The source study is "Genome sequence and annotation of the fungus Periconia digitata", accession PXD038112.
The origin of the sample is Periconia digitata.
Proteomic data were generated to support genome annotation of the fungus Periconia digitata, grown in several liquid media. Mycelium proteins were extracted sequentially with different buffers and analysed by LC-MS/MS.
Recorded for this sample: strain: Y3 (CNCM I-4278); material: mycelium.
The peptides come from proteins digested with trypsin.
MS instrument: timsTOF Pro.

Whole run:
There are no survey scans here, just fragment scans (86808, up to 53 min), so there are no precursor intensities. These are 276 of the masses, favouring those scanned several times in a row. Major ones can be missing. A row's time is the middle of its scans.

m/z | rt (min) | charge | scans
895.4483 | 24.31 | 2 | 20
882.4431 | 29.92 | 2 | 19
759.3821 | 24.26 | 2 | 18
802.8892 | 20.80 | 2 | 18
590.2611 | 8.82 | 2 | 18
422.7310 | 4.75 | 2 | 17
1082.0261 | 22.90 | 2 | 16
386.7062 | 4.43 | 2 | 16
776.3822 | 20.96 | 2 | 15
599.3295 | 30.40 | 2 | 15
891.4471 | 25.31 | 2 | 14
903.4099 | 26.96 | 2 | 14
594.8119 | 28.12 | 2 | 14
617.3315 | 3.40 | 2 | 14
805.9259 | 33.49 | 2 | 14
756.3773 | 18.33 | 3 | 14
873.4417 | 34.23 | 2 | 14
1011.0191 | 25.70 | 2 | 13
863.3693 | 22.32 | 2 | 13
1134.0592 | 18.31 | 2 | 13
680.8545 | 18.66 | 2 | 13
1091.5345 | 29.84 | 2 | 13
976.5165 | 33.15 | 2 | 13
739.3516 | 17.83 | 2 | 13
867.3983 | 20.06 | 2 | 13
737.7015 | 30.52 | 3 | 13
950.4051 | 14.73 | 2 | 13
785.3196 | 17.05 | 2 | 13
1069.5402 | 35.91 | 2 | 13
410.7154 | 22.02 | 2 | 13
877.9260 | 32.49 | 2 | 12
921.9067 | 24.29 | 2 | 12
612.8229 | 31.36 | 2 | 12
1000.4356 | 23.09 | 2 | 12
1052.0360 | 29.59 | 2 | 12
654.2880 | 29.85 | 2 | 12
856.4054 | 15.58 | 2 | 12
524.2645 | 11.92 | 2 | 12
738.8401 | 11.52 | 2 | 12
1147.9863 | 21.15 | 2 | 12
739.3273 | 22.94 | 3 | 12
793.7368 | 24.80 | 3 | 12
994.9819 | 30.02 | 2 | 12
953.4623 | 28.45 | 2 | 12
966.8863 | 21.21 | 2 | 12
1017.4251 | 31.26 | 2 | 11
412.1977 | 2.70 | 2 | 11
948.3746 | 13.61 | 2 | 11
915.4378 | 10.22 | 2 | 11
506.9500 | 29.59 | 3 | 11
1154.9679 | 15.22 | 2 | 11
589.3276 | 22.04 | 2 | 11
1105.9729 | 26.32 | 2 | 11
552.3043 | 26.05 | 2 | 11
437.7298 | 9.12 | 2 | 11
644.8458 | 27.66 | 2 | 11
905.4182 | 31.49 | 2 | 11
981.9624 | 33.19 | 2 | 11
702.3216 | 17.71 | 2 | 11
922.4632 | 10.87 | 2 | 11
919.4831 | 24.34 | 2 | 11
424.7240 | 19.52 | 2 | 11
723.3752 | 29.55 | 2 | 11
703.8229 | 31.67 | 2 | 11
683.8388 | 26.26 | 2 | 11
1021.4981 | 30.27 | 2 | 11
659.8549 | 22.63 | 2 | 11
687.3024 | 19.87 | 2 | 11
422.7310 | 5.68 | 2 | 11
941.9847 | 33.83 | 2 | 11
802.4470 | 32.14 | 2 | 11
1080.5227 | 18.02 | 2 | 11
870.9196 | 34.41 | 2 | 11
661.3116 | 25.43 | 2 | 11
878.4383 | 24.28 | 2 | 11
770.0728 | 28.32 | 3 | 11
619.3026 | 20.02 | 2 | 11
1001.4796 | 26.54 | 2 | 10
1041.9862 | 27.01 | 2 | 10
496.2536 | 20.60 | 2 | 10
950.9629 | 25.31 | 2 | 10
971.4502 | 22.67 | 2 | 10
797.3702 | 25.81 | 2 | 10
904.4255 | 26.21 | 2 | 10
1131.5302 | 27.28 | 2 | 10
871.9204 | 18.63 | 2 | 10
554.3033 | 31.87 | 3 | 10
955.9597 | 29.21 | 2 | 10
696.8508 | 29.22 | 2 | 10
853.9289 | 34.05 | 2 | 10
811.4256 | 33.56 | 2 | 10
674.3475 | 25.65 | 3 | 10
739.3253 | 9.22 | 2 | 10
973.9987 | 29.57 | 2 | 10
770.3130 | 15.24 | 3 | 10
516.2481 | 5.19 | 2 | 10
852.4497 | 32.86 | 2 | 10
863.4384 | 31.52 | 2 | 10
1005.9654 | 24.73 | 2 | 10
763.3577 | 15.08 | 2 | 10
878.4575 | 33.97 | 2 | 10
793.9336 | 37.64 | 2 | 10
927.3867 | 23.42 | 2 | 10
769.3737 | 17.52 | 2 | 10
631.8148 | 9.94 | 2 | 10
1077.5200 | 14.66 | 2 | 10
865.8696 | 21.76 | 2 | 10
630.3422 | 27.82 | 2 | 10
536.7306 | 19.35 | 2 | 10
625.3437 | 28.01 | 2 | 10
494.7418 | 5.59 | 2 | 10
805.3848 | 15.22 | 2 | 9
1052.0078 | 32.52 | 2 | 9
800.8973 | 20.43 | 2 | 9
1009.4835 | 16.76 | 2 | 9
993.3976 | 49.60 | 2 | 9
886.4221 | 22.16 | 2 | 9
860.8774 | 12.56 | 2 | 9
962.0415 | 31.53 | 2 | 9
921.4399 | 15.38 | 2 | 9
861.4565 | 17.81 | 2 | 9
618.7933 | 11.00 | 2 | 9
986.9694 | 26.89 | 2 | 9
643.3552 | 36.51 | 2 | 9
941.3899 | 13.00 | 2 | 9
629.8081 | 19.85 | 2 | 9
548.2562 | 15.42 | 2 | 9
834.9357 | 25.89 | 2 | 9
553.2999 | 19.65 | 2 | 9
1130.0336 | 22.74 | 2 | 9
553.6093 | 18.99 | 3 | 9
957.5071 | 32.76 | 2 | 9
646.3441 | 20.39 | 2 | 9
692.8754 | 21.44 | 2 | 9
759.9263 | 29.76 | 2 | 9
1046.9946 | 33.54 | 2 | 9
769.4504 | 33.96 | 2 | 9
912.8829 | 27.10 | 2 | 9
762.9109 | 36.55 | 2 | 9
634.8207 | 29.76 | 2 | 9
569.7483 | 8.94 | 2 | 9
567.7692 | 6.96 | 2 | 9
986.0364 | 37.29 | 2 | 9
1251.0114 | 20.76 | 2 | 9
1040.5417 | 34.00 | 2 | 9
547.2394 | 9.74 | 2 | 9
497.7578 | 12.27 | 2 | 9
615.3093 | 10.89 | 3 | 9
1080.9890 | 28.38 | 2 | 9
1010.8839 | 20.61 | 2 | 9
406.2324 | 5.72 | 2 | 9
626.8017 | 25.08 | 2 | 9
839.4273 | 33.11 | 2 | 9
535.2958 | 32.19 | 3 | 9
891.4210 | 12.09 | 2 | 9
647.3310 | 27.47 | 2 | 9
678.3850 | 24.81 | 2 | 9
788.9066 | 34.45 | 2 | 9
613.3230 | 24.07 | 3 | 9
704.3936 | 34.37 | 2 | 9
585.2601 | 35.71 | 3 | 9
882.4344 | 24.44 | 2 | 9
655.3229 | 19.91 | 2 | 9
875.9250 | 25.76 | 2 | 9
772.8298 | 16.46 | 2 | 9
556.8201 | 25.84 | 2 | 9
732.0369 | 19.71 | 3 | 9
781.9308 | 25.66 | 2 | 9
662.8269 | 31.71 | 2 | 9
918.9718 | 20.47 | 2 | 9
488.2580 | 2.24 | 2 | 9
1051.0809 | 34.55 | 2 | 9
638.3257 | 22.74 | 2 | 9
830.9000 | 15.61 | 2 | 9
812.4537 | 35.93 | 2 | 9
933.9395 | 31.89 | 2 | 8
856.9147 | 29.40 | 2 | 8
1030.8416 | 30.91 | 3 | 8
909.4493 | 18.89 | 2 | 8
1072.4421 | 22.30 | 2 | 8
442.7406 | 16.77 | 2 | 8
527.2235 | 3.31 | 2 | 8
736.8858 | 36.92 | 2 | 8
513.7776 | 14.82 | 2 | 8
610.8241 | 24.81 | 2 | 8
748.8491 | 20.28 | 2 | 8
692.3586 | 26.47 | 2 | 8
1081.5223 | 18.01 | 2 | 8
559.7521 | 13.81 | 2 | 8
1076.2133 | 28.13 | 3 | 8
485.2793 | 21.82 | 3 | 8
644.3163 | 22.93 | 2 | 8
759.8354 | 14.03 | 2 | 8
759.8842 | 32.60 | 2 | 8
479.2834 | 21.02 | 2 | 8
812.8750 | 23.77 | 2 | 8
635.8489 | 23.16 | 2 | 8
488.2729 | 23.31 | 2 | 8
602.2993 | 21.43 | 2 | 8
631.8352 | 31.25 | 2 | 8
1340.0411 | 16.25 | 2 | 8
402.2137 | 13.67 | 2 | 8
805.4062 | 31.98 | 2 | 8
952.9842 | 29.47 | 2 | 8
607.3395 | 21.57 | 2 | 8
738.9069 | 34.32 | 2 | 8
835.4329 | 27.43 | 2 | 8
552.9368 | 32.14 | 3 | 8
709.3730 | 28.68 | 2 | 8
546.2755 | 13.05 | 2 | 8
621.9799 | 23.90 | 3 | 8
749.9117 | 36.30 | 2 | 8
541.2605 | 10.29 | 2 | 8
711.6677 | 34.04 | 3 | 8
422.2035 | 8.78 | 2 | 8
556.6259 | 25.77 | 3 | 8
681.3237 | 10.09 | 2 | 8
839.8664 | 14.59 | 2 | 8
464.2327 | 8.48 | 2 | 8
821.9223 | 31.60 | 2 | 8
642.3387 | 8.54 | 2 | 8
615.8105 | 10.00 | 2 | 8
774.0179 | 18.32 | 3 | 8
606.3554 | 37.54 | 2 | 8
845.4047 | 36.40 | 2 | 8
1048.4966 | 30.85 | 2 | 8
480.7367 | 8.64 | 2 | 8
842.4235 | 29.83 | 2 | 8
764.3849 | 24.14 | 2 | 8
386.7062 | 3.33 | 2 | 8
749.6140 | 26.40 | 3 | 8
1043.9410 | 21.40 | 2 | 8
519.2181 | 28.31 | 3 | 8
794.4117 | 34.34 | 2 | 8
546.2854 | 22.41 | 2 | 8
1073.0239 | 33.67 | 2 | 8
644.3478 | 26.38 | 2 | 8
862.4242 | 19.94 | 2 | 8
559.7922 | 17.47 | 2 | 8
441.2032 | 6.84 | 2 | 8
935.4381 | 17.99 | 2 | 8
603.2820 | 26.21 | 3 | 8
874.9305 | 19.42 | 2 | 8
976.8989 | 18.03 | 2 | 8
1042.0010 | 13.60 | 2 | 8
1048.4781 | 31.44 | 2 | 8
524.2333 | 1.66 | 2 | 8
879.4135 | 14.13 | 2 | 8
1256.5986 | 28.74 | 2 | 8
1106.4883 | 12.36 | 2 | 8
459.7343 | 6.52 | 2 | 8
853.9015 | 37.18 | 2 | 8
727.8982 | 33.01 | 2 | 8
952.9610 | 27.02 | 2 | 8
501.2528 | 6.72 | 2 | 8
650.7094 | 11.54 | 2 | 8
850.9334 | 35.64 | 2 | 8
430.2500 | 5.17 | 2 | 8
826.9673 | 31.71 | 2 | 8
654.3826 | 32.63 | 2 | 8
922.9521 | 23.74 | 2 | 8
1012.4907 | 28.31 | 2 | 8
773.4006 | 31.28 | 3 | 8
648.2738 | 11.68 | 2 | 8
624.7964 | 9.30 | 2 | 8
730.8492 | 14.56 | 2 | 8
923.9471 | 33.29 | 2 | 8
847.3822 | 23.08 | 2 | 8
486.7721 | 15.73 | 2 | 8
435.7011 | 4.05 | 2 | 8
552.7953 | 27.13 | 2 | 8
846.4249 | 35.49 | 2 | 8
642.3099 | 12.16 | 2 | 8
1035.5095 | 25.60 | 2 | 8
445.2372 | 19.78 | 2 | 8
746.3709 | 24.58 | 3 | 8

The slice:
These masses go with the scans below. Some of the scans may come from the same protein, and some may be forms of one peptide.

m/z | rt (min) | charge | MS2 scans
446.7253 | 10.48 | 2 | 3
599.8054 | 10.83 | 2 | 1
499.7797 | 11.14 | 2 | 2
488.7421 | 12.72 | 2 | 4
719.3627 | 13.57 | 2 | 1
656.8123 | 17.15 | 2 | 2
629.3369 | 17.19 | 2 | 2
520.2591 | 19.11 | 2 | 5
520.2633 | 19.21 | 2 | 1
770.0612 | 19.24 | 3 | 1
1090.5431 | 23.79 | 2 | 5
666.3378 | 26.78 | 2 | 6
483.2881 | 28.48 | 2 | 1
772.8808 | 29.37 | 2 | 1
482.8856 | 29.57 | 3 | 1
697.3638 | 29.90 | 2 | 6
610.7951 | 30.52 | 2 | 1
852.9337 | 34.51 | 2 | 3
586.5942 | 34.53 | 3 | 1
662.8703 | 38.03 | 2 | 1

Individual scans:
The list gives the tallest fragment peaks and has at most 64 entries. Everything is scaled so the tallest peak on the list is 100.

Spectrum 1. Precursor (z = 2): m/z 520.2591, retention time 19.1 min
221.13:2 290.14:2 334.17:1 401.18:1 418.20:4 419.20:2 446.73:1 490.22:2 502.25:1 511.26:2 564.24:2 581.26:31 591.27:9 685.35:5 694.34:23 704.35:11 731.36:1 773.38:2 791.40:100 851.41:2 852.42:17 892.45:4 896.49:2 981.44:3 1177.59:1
Labelled peaks: a2 (221.13), y2 (290.14), y3-17 (401.18), y3 (418.20), y7(2+) (446.73), parent-18(2+) (511.26), y4-17 (564.24), y4 (581.26), y5 (694.34), y6-18 (773.38), y6 (791.40), y7 (892.45)
Candidates, best first:
1. FTPLYQDR, near certain, 99%
From: Nucleosome assembly protein (PDIGIT_LOCUS6380, A0A9W4UE43)
Likely co-fragmented peptide: SVFITAEDR (2+), giving b3 (334.17), y4 (490.22), y5 (591.27), y6 (704.35), y7 (851.41)

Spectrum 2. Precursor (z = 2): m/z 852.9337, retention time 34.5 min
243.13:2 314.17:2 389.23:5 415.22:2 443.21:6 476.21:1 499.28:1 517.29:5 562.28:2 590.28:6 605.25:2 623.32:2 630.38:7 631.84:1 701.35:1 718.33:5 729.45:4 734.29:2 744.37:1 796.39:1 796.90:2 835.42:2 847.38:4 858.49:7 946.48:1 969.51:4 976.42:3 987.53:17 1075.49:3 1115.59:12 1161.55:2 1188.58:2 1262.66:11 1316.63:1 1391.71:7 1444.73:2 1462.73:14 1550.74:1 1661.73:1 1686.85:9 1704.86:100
Labelled peaks: b2 (243.13), b3 (314.17), y3 (389.23), a4 (415.22), b4 (443.21), internal AEFQ (476.21), y4-18 (499.28), y4 (517.29), b5 (590.28), y10-17(2+) (623.32), y5 (630.38), y10(2+) (631.84), b6 (718.33), y6 (729.45), y13(2+) (796.39), y13(2+) iso1 (796.90), b7 (847.38), y7 (858.49), y8-18 (969.51), b8 (976.42), y8 (987.53), b9 (1075.49), y9 (1115.59), b10 (1188.58), y10 (1262.66), b11 (1316.63), y11 (1391.71), y12-18 (1444.73), y12 (1462.73), parent (1704.86)
Candidates, best first:
1. LEAEFQEEVLQLEK, near certain, 99%
From: Nucleosome assembly protein (PDIGIT_LOCUS6380, A0A9W4UE43)

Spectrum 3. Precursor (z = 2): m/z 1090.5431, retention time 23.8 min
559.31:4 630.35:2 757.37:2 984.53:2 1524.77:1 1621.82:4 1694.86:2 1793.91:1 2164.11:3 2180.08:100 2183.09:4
Labelled peaks: y6 (630.35), b8 (757.37), y15 (1524.77), y16 (1621.82), y18 (1793.91), parent (2180.08)
Candidates, best first:
1. ADSITAPTPQNTPANAAPISSR, very likely, 90%
From: Nucleosome assembly protein (PDIGIT_LOCUS6380, A0A9W4UE43)

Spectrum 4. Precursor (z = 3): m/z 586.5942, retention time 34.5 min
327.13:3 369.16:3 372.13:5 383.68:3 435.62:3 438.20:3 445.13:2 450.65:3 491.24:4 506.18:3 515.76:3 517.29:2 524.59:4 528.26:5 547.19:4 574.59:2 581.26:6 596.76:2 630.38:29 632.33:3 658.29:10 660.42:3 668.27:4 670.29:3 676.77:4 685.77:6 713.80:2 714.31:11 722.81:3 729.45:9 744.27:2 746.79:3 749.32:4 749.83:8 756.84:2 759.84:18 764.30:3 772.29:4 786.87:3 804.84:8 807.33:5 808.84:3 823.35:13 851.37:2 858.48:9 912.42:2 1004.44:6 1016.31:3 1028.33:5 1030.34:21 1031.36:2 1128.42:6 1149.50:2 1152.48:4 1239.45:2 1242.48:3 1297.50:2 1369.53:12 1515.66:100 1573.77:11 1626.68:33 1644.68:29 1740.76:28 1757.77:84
Against scan 2, this peptide measures about 52.91 Da heavier. The peaks in common include that scan's y4, y5, y6 and y7. Shifted by that mass, divided by the ion's charge: that scan's b9 to 1128.42, b11 to 1369.53, y10(2+) to 658.29, y12 to 1515.66.
Labelled peaks: y4 (517.29), y5 (630.38), y10(2+) (658.29), y11-18(2+) (713.80), y11(2+) (722.81), y6 (729.45), y12-18(2+) (749.32), y7 (858.48), b9 (1128.42), b11 (1369.53), y12 (1515.66), y13-18 (1626.68), y13 (1644.68), parent (1757.77)
Candidates, best first:
1. LEAEFQEEVLQLEK, carrying an iron(III) ion in place of three protons (+52.911 Da) at an undetermined site, very likely, 90%
From: Nucleosome assembly protein (PDIGIT_LOCUS6380, A0A9W4UE43)

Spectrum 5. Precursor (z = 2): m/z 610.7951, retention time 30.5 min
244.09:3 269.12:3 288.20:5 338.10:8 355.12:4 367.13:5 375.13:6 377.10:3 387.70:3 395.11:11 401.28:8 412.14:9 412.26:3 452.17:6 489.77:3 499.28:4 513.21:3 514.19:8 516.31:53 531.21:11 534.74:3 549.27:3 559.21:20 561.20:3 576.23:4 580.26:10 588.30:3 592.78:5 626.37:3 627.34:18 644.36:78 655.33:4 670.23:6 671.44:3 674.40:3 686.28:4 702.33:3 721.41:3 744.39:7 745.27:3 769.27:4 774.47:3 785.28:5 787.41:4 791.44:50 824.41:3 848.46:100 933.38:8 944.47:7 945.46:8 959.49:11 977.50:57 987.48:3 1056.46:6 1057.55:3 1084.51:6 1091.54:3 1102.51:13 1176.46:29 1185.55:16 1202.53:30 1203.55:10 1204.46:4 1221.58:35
Labelled peaks: b2 (244.09), y2 (288.20), b3-18 (355.12), y6-17(2+) (387.70), y3 (401.28), b4-18 (412.14), y4-17 (499.28), y4 (516.31), b5-18 (559.21), y5-18 (626.37), y5-17 (627.34), y5 (644.36), y6 (791.44), y7 (848.46), b8 (933.38), y8-18 (959.49), y8 (977.50), y9 (1091.54)
Candidates, best first:
1. ENEGFQDLLR, near certain, 99%
From: Citrate synthase (PDIGIT_LOCUS1361, A0A9W4U4P7)

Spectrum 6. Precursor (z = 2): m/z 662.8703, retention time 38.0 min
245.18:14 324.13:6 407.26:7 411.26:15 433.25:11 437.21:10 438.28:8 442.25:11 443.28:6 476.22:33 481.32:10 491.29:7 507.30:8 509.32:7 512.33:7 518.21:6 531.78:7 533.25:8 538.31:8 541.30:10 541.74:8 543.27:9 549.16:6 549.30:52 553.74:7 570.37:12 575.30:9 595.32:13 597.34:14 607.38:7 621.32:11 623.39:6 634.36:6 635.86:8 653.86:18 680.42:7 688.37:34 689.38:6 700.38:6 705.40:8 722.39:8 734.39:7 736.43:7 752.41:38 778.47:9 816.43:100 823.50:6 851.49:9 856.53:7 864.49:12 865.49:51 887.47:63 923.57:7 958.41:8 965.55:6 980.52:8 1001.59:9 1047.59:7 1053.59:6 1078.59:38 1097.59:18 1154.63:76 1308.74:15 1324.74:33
Labelled peaks: b5 (438.28), y3 (476.22), b6-18 (491.29), y9(2+) (549.30), y4 (575.30), y11(2+) (634.36), parent-18(2+) (653.86), y5 (688.37), y6 (816.43), y7 (887.47), y9 (1097.59), y10 (1154.63), parent (1324.74)
Candidates, best first:
1. GLGPLAQLVWDR, near certain, 99%
From: Citrate synthase (PDIGIT_LOCUS1361, A0A9W4U4P7)

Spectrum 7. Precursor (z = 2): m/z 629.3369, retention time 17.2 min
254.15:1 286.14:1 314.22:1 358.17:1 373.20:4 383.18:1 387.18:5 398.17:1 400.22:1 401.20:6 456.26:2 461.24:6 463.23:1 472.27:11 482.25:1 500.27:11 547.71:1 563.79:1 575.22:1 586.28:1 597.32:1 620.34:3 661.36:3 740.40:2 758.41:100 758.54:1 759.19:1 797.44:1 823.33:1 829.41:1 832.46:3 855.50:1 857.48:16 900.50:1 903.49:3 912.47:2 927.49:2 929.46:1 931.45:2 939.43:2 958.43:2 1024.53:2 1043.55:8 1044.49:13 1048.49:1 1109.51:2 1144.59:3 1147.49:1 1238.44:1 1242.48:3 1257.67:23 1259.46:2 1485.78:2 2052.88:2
Labelled peaks: b3-18 (254.15), a4 (373.20), b4-18 (383.18), internal TGEV (387.18), b4 (401.20), y4 (461.24), b5-18 (482.25), b5 (500.27), y11-18(2+) (563.79), b6 (597.32), parent-18(2+) (620.34), y6 (661.36), y7-18 (740.40), y7 (758.41), b8 (797.44), y8 (857.48), y10 (1043.55), y11 (1144.59), parent (1257.67)
Candidates, best first:
1. LTGEVPTVGQTR, near certain, 99%
From: Citrate synthase (PDIGIT_LOCUS1361, A0A9W4U4P7)

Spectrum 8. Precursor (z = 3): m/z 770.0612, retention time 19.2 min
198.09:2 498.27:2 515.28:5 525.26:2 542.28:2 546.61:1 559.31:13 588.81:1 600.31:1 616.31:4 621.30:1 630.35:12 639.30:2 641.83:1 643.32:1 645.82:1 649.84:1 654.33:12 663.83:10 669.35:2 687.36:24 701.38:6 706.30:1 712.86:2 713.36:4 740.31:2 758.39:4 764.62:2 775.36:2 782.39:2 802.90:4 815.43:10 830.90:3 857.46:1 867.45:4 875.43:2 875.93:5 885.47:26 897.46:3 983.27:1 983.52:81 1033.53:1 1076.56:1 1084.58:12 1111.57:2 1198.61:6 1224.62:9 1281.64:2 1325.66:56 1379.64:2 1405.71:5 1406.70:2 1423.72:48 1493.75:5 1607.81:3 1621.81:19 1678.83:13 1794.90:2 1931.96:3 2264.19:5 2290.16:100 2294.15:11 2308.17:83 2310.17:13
Against scan 3, this peptide measures about 128.09 Da heavier. The peaks in common include that scan's y6 and y16. Shifted by that mass: scan 3's b8 to 885.47 (b9 here).
Labelled peaks: b5 (515.28), y5-17 (542.28), y5 (559.31), b6 (616.31), y6 (630.35), b13-18(2+) (654.33), y13(2+) (663.83), b7-18 (669.35), b7 (687.36), y7 (701.38), y16-17(2+) (802.90), y8 (815.43), b17-18(2+) (830.90), a9 (857.46), b9-18 (867.45), b18(2+) (875.43), b9 (885.47), y18(2+) (897.46), y10 (983.52), y11 (1084.58), y12 (1198.61), b12 (1224.62), b13 (1325.66), b14-17 (1405.71), y14-17 (1406.70), y14 (1423.72), b15 (1493.75), b16 (1607.81), y16 (1621.81), b17 (1678.83), parent (2308.17)
Candidates, best first:
1. KADSITAPTPQNTPANAAPISSR, near certain, 99%
From: Nucleosome assembly protein (PDIGIT_LOCUS6380, A0A9W4UE43)

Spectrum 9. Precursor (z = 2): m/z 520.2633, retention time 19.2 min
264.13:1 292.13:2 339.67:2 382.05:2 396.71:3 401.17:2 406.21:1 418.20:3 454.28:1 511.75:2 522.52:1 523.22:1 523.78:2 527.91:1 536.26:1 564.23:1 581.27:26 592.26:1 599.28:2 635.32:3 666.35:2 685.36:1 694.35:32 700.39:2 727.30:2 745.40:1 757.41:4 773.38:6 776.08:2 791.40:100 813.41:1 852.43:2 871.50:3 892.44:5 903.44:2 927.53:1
The same precursor as scan 1 and at about the same time. Recurring here: that scan's y3, y4, y5, y6 and y7.
Labelled peaks: internal YQ (292.13), y3-17 (401.17), y3 (418.20), parent-17(2+) (511.75), y4-17 (564.23), y4 (581.27), y5 (694.35), y6 (791.40), y7 (892.44)
Candidates, best first:
1. FTPLYQDR, near certain, 99%
From: Nucleosome assembly protein (PDIGIT_LOCUS6380, A0A9W4UE43)

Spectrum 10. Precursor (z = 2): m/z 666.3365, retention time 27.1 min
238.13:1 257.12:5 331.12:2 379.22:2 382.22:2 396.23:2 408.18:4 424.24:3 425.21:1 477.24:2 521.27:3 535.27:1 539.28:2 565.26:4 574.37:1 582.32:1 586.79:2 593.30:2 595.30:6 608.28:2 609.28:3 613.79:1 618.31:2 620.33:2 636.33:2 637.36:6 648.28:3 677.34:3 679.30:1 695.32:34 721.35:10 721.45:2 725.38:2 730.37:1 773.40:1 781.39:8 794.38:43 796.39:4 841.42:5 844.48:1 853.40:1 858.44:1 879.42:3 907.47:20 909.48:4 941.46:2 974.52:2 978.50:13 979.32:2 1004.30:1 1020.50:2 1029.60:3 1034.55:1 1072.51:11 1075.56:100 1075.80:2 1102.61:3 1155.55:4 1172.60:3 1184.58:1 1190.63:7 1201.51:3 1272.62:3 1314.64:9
Labelled peaks: b3 (257.12), b5-17 (408.18), b5 (425.21), b6-17 (521.27), y11-17(2+) (586.79), y11(2+) (595.30), y5 (608.28), b7-17 (620.33), b7 (637.36), y6 (695.32), y7 (794.38), y8 (907.47), y9 (978.50), y10 (1075.56)
Candidates, best first:
1. AANPALVSMMQAK, near certain, 99%
From: Nucleosome assembly protein (PDIGIT_LOCUS6380, A0A9W4UE43)

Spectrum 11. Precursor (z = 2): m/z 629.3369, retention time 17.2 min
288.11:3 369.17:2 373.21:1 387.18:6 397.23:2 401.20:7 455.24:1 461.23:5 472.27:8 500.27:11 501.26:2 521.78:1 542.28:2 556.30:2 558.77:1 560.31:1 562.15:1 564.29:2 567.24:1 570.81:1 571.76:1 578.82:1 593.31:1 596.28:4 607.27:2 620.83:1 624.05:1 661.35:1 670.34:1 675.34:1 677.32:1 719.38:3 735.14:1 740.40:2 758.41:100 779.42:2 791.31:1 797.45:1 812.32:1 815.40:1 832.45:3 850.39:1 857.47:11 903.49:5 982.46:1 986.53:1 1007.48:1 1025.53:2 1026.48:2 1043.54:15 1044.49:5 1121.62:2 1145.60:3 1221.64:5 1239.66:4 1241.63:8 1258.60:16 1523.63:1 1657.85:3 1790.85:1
Same precursor as scan 7 and at about the same time. Recurring here: scan 7's b4, b5, b8, y4, y6, y7, y8 and y10.
Labelled peaks: internal TGEV (387.18), b4 (401.20), y4 (461.23), a5 (472.27), b5 (500.27), y5 (560.31), y11-17(2+) (564.29), parent-17(2+) (620.83), y6 (661.35), y7-18 (740.40), y7 (758.41), b8-18 (779.42), b8 (797.45), y8 (857.47), y9 (986.53), y10-18 (1025.53), y10 (1043.54)
Candidates, best first:
1. LTGEVPTVGQTR, near certain, 99%
From: Citrate synthase (PDIGIT_LOCUS1361, A0A9W4U4P7)

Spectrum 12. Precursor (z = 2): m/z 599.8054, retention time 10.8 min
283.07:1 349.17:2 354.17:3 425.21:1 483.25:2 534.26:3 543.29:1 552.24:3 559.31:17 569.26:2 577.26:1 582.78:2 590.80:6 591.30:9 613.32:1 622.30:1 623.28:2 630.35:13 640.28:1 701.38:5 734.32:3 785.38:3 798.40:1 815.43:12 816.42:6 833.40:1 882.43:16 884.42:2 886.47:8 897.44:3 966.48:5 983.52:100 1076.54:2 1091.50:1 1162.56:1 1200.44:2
Relative to scan 8, the neutral mass is about 1109.57 Da lighter. The peaks in common include scan 8's y5, y6, y7, y8 and y10. Shifted by that mass: scan 8's b17 to 569.26 (b6 here).
Labelled peaks: internal PANA (354.17), b6-17 (552.24), y5 (559.31), b6 (569.26), parent-18(2+) (590.80), parent-17(2+) (591.30), y6-17 (613.32), b7-18 (622.30), b7-17 (623.28), y6 (630.35), y7 (701.38), y8-17 (798.40), y8 (815.43), b9-17 (833.40), y9 (886.47), y10-17 (966.48), y10 (983.52)
Candidates, best first:
1. NTPANAAPISSR, near certain, 99%
From: Nucleosome assembly protein (PDIGIT_LOCUS6380, A0A9W4UE43)

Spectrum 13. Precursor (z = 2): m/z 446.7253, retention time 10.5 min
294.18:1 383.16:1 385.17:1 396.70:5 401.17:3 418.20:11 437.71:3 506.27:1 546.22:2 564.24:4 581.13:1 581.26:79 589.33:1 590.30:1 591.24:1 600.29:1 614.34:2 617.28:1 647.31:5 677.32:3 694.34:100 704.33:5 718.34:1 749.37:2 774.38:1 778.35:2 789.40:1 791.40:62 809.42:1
Compared with scan 1, the neutral mass is about 147.07 Da lighter. Shared peaks include that scan's y3, y4, y5 and y6.
Labelled peaks: b3-18 (294.18), y3-17 (401.17), y3 (418.20), parent-18(2+) (437.71), y4-17 (564.24), y4 (581.26), internal PLYQD (617.28), y5-17 (677.32), y5 (694.34), b6 (718.34), y6-17 (774.38), y6 (791.40)
Candidates, best first:
1. TPLYQDR, near certain, 99%
From: Nucleosome assembly protein (PDIGIT_LOCUS6380, A0A9W4UE43)

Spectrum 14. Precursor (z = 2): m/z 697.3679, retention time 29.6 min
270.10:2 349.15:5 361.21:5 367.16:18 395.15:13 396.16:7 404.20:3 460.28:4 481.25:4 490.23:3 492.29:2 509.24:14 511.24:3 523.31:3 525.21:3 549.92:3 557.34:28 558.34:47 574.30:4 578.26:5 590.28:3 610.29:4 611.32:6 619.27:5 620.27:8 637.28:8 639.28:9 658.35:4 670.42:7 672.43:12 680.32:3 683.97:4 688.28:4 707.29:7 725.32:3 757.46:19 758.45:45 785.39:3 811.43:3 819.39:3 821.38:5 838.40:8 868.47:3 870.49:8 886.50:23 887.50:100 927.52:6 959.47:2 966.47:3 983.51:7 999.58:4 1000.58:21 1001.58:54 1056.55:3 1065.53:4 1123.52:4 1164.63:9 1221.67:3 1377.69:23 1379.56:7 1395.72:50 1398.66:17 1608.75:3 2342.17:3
Labelled peaks: y3 (361.21), a4 (367.16), b4 (395.15), y4 (460.28), b5-18 (490.23), y5 (557.34), b6-18 (619.27), b6 (637.28), y6 (670.42), y7 (757.46), b8-18 (819.39), y8-18 (868.47), y8 (886.50), y9 (999.58)
Candidates, best first:
1. SSGYIESLPVSVR, near certain, 99%
From: Nucleosome assembly protein (PDIGIT_LOCUS6380, A0A9W4UE43)

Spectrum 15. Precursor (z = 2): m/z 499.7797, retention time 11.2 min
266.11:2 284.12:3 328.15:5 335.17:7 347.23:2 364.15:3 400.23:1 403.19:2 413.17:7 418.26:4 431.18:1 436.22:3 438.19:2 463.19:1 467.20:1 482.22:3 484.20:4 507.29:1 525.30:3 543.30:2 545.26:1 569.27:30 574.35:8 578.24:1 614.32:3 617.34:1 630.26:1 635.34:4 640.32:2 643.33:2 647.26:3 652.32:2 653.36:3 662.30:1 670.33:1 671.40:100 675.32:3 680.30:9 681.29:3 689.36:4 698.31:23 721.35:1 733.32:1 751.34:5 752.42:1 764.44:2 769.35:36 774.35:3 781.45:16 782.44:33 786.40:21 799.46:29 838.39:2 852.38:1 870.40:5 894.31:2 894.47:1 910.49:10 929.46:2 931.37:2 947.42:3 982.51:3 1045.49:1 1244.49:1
Labelled peaks: y3 (347.23), y8(2+) (400.23), y4 (418.26), y6 (574.35), y7 (671.40), b8-18 (721.35), y8-18 (781.45), y8-17 (782.44), y8 (799.46), y9-17 (910.49)
Candidates, best first:
1. AQQPGVASIK, near certain, 99%
From: Nucleosome assembly protein (PDIGIT_LOCUS6380, A0A9W4UE43)
Likely co-fragmented peptide: ETAEAYMGK (2+), giving y5 (569.27), y6 (698.31), y7 (769.35), y8 (870.40)

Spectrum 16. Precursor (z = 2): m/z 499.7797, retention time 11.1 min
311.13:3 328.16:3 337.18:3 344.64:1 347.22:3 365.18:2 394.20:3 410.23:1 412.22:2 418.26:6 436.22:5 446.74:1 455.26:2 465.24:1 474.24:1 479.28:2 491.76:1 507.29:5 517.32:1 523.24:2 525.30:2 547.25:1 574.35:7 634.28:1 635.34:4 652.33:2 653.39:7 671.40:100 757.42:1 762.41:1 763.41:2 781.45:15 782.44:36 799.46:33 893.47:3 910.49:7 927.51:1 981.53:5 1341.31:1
The same precursor as scan 15 and at about the same time. Recurring here: that scan's y3, y4, y6, y7 and y8.
Labelled peaks: b3-17 (311.13), b3 (328.16), y3 (347.22), internal PGVAS (412.22), y4 (418.26), y9-18(2+) (455.26), internal PGVASI (525.30), y6 (574.35), y7-18 (653.39), y7 (671.40), y8-18 (781.45), y8-17 (782.44), y8 (799.46), y9-17 (910.49), y9 (927.51)
Candidates, best first:
1. AQQPGVASIK, near certain, 99%
From: Nucleosome assembly protein (PDIGIT_LOCUS6380, A0A9W4UE43)

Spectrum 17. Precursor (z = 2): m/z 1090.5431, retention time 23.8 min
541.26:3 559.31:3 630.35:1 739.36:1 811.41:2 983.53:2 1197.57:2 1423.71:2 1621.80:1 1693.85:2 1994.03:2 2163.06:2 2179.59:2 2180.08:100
Relative to scan 8, the neutral mass is about 128.09 Da lighter. The peaks in common include that scan's y5, y6, y10 and y14. Shifted by that mass: scan 8's b13 to 1197.57 (b12 here).
Labelled peaks: b6-18 (541.26), y5 (559.31), y6 (630.35), b8-18 (739.36), y16(2+) (811.41), y10 (983.53), b12 (1197.57), y14 (1423.71), b17 (1621.80), y20 (1994.03), parent (2180.08)
Candidates, best first:
1. ADSITAPTPQNTPANAAPISSR, very likely, 90%
From: Nucleosome assembly protein (PDIGIT_LOCUS6380, A0A9W4UE43)

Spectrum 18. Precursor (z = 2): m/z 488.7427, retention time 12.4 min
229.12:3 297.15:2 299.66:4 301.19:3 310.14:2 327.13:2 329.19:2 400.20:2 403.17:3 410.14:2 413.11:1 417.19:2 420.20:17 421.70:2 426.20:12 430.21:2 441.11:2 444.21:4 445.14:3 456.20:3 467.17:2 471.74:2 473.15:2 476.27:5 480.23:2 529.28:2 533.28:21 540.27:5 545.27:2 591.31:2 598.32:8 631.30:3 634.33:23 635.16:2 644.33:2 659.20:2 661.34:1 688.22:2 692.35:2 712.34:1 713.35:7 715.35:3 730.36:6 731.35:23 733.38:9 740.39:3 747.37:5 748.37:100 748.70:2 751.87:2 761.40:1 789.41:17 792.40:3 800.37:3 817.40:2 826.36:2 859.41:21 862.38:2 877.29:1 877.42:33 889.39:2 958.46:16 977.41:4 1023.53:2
Labelled peaks: b2 (229.12), y4-17 (403.17), y4 (420.20), b4-18 (426.20), b4 (444.21), parent-17(2+) (480.23), y5 (533.28), b5-17 (540.27), y6 (634.33), y7-18 (730.36), y7-17 (731.35), y7 (748.37), y8-18 (859.41), y8 (877.42)
Candidates, best first:
1. VENTLGGMR, near certain, 99%
From: Citrate synthase (PDIGIT_LOCUS1361, A0A9W4U4P7)

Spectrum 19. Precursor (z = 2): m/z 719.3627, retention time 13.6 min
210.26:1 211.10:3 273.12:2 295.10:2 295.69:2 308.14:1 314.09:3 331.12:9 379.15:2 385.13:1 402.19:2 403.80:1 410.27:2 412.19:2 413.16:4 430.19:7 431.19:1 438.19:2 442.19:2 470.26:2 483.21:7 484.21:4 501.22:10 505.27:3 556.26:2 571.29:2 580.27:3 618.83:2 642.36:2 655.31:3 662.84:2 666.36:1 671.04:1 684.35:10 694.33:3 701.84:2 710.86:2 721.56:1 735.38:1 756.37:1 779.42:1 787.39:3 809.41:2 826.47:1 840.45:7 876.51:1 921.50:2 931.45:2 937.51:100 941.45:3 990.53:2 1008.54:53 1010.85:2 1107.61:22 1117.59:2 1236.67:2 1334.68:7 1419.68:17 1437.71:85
Labelled peaks: b3-17 (314.09), b3 (331.12), a4 (402.19), b4-18 (412.19), b4-17 (413.16), b4 (430.19), b5-18 (483.21), b5-17 (484.21), b5 (501.22), y5 (571.29), b6-18 (580.27), y12(2+) (618.83), b7 (655.31), y6-18 (666.36), y6 (684.35), parent-17(2+) (710.86), y8 (840.45), y9 (937.51), y10-18 (990.53), y10 (1008.54), y11 (1107.61), y12 (1236.67)
Candidates, best first:
1. NSEVAPGVLTEHGK, near certain, 99%
From: Citrate synthase (PDIGIT_LOCUS1361, A0A9W4U4P7)

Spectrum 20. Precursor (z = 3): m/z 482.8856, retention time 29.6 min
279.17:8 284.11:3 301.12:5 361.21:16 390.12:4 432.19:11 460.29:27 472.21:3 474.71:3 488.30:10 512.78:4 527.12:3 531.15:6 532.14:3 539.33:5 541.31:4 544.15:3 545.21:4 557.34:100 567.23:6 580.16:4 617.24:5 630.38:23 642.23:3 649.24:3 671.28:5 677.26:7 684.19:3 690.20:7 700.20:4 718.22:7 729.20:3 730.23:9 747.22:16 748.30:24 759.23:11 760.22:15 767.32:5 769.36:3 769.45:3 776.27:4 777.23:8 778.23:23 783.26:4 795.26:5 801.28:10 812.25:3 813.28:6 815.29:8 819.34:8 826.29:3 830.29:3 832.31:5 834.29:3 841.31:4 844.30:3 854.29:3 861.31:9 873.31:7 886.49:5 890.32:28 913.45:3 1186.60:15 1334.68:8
Labelled peaks: y5(2+) (279.17), y3 (361.21), y4 (460.29), y5-18 (539.33), y5 (557.34), b6 (690.20), b7-18 (759.23), b7 (777.23), b8 (890.32)
Candidates, best first:
1. SSGYIESLPVSVR, carrying an iron(III) ion in place of three protons (+52.911 Da) at an undetermined site, long shot, 30%
From: Nucleosome assembly protein (PDIGIT_LOCUS6380, A0A9W4UE43), if the peptide is right

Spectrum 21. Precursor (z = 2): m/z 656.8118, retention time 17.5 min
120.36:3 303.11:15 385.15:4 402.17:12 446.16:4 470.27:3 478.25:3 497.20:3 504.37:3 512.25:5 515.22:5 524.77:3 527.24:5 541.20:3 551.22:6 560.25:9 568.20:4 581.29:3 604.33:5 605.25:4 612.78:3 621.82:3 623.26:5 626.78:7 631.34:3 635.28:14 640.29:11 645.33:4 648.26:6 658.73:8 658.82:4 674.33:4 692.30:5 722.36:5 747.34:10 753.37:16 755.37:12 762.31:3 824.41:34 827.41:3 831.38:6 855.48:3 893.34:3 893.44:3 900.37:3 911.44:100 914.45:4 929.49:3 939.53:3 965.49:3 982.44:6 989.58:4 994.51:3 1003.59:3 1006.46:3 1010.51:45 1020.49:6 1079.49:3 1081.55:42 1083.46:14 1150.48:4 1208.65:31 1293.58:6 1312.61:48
Labelled peaks: b3 (303.11), b4 (402.17), b6 (560.25), y11-17(2+) (612.78), y5-17 (623.26), y5 (640.29), y6 (753.37), y7 (824.41), y8-18 (893.44), y8 (911.44), y9 (1010.51), b10 (1079.49), y10 (1081.55), parent (1312.61)
Candidates, best first:
1. AC[Carbamidomethyl]AVSALNYESK, near certain, 99%
From: Citrate synthase (PDIGIT_LOCUS1361, A0A9W4U4P7)

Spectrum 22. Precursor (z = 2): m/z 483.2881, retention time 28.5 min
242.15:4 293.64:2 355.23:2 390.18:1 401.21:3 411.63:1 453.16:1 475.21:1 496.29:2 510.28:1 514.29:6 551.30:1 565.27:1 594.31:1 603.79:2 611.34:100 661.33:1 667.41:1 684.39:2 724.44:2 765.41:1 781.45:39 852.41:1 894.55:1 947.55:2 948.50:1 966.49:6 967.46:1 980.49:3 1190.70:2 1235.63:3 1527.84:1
Labelled peaks: b3 (242.15), b4 (355.23), y3 (401.21), y4-18 (496.29), y4 (514.29), y5-17 (594.31), y5 (611.34), y6 (724.44), y7 (781.45), y8 (894.55)
Candidates, best first:
1. ALGLPIERP, near certain, 99%
From: Citrate synthase (PDIGIT_LOCUS1361, A0A9W4U4P7)

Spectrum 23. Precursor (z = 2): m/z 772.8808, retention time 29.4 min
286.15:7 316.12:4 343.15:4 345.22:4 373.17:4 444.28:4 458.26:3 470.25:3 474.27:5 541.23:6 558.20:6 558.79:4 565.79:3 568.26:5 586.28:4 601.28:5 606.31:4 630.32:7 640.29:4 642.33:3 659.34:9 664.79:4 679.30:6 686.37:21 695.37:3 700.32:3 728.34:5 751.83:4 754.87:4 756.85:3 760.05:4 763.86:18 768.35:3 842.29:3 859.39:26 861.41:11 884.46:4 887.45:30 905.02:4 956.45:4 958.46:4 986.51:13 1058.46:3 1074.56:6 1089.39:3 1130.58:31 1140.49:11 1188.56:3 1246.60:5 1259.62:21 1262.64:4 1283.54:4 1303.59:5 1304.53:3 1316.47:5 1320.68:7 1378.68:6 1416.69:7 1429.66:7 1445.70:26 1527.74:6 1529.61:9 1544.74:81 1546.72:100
Labelled peaks: b2 (286.15), y3 (345.22), internal EGSV (373.17), y4 (474.27), b5-18 (541.23), y11(2+) (565.79), y12(2+) (630.32), b6-18 (640.29), y6 (659.34), parent-18(2+) (763.86), y8 (887.45), y9 (986.51), y11 (1130.58), y12 (1259.62), y13 (1445.70)
Candidates, best first:
1. VWEGSVLDANEGIR, near certain, 99%
From: Citrate synthase (PDIGIT_LOCUS1361, A0A9W4U4P7)

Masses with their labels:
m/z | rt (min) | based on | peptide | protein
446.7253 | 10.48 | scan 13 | TPLYQDR | Nucleosome assembly protein (A0A9W4UE43)
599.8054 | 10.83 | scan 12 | NTPANAAPISSR | Nucleosome assembly protein (A0A9W4UE43)
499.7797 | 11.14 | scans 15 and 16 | AQQPGVASIK | Nucleosome assembly protein (A0A9W4UE43)
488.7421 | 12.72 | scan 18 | VENTLGGMR | Citrate synthase (A0A9W4U4P7)
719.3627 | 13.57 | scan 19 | NSEVAPGVLTEHGK | Citrate synthase (A0A9W4U4P7)
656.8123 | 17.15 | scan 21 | AC[Carbamidomethyl]AVSALNYESK | Citrate synthase (A0A9W4U4P7)
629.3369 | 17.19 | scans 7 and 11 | LTGEVPTVGQTR | Citrate synthase (A0A9W4U4P7)
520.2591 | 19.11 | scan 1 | FTPLYQDR | Nucleosome assembly protein (A0A9W4UE43)
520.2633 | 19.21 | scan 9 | FTPLYQDR | Nucleosome assembly protein (A0A9W4UE43)
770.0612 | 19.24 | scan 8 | KADSITAPTPQNTPANAAPISSR | Nucleosome assembly protein (A0A9W4UE43)
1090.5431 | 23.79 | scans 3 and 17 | ADSITAPTPQNTPANAAPISSR | Nucleosome assembly protein (A0A9W4UE43)
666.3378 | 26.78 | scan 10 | AANPALVSMMQAK | Nucleosome assembly protein (A0A9W4UE43)
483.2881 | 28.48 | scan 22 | ALGLPIERP | Citrate synthase (A0A9W4U4P7)
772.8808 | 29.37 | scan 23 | VWEGSVLDANEGIR | Citrate synthase (A0A9W4U4P7)
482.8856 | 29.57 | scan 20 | SSGYIESLPVSVR with an iron(III) ion in place of three protons (+52.911 Da) (unlocalised) (only a guess) | Nucleosome assembly protein (A0A9W4UE43), if the peptide is right
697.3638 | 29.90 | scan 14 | SSGYIESLPVSVR | Nucleosome assembly protein (A0A9W4UE43)
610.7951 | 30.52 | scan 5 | ENEGFQDLLR | Citrate synthase (A0A9W4U4P7)
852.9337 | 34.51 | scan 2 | LEAEFQEEVLQLEK | Nucleosome assembly protein (A0A9W4UE43)
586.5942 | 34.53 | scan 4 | LEAEFQEEVLQLEK and an iron(III) ion in place of three protons (+52.911 Da), position not fixed by the fragments | Nucleosome assembly protein (A0A9W4UE43)
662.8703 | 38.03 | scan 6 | GLGPLAQLVWDR | Citrate synthase (A0A9W4U4P7)

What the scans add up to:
- Scans 1, 2, 3, 4, 8, 9, 10, 12, 13, 14, 15, 16 and 17: 9 peptides of Nucleosome assembly protein (PDIGIT_LOCUS6380, A0A9W4UE43). These scans cover residues 9-41, 53-65, 73-85, 101-114 and 120-127 of its 399 residues. Scan 20 may belong here too.
- Scans 5, 6, 7, 11, 18, 19, 21, 22 and 23: 8 peptides of Citrate synthase (PDIGIT_LOCUS1361, A0A9W4U4P7). These scans cover residues 70-78, 84-97, 129-140, 174-185, 256-265, 391-404 and 440-460 of its 474 residues.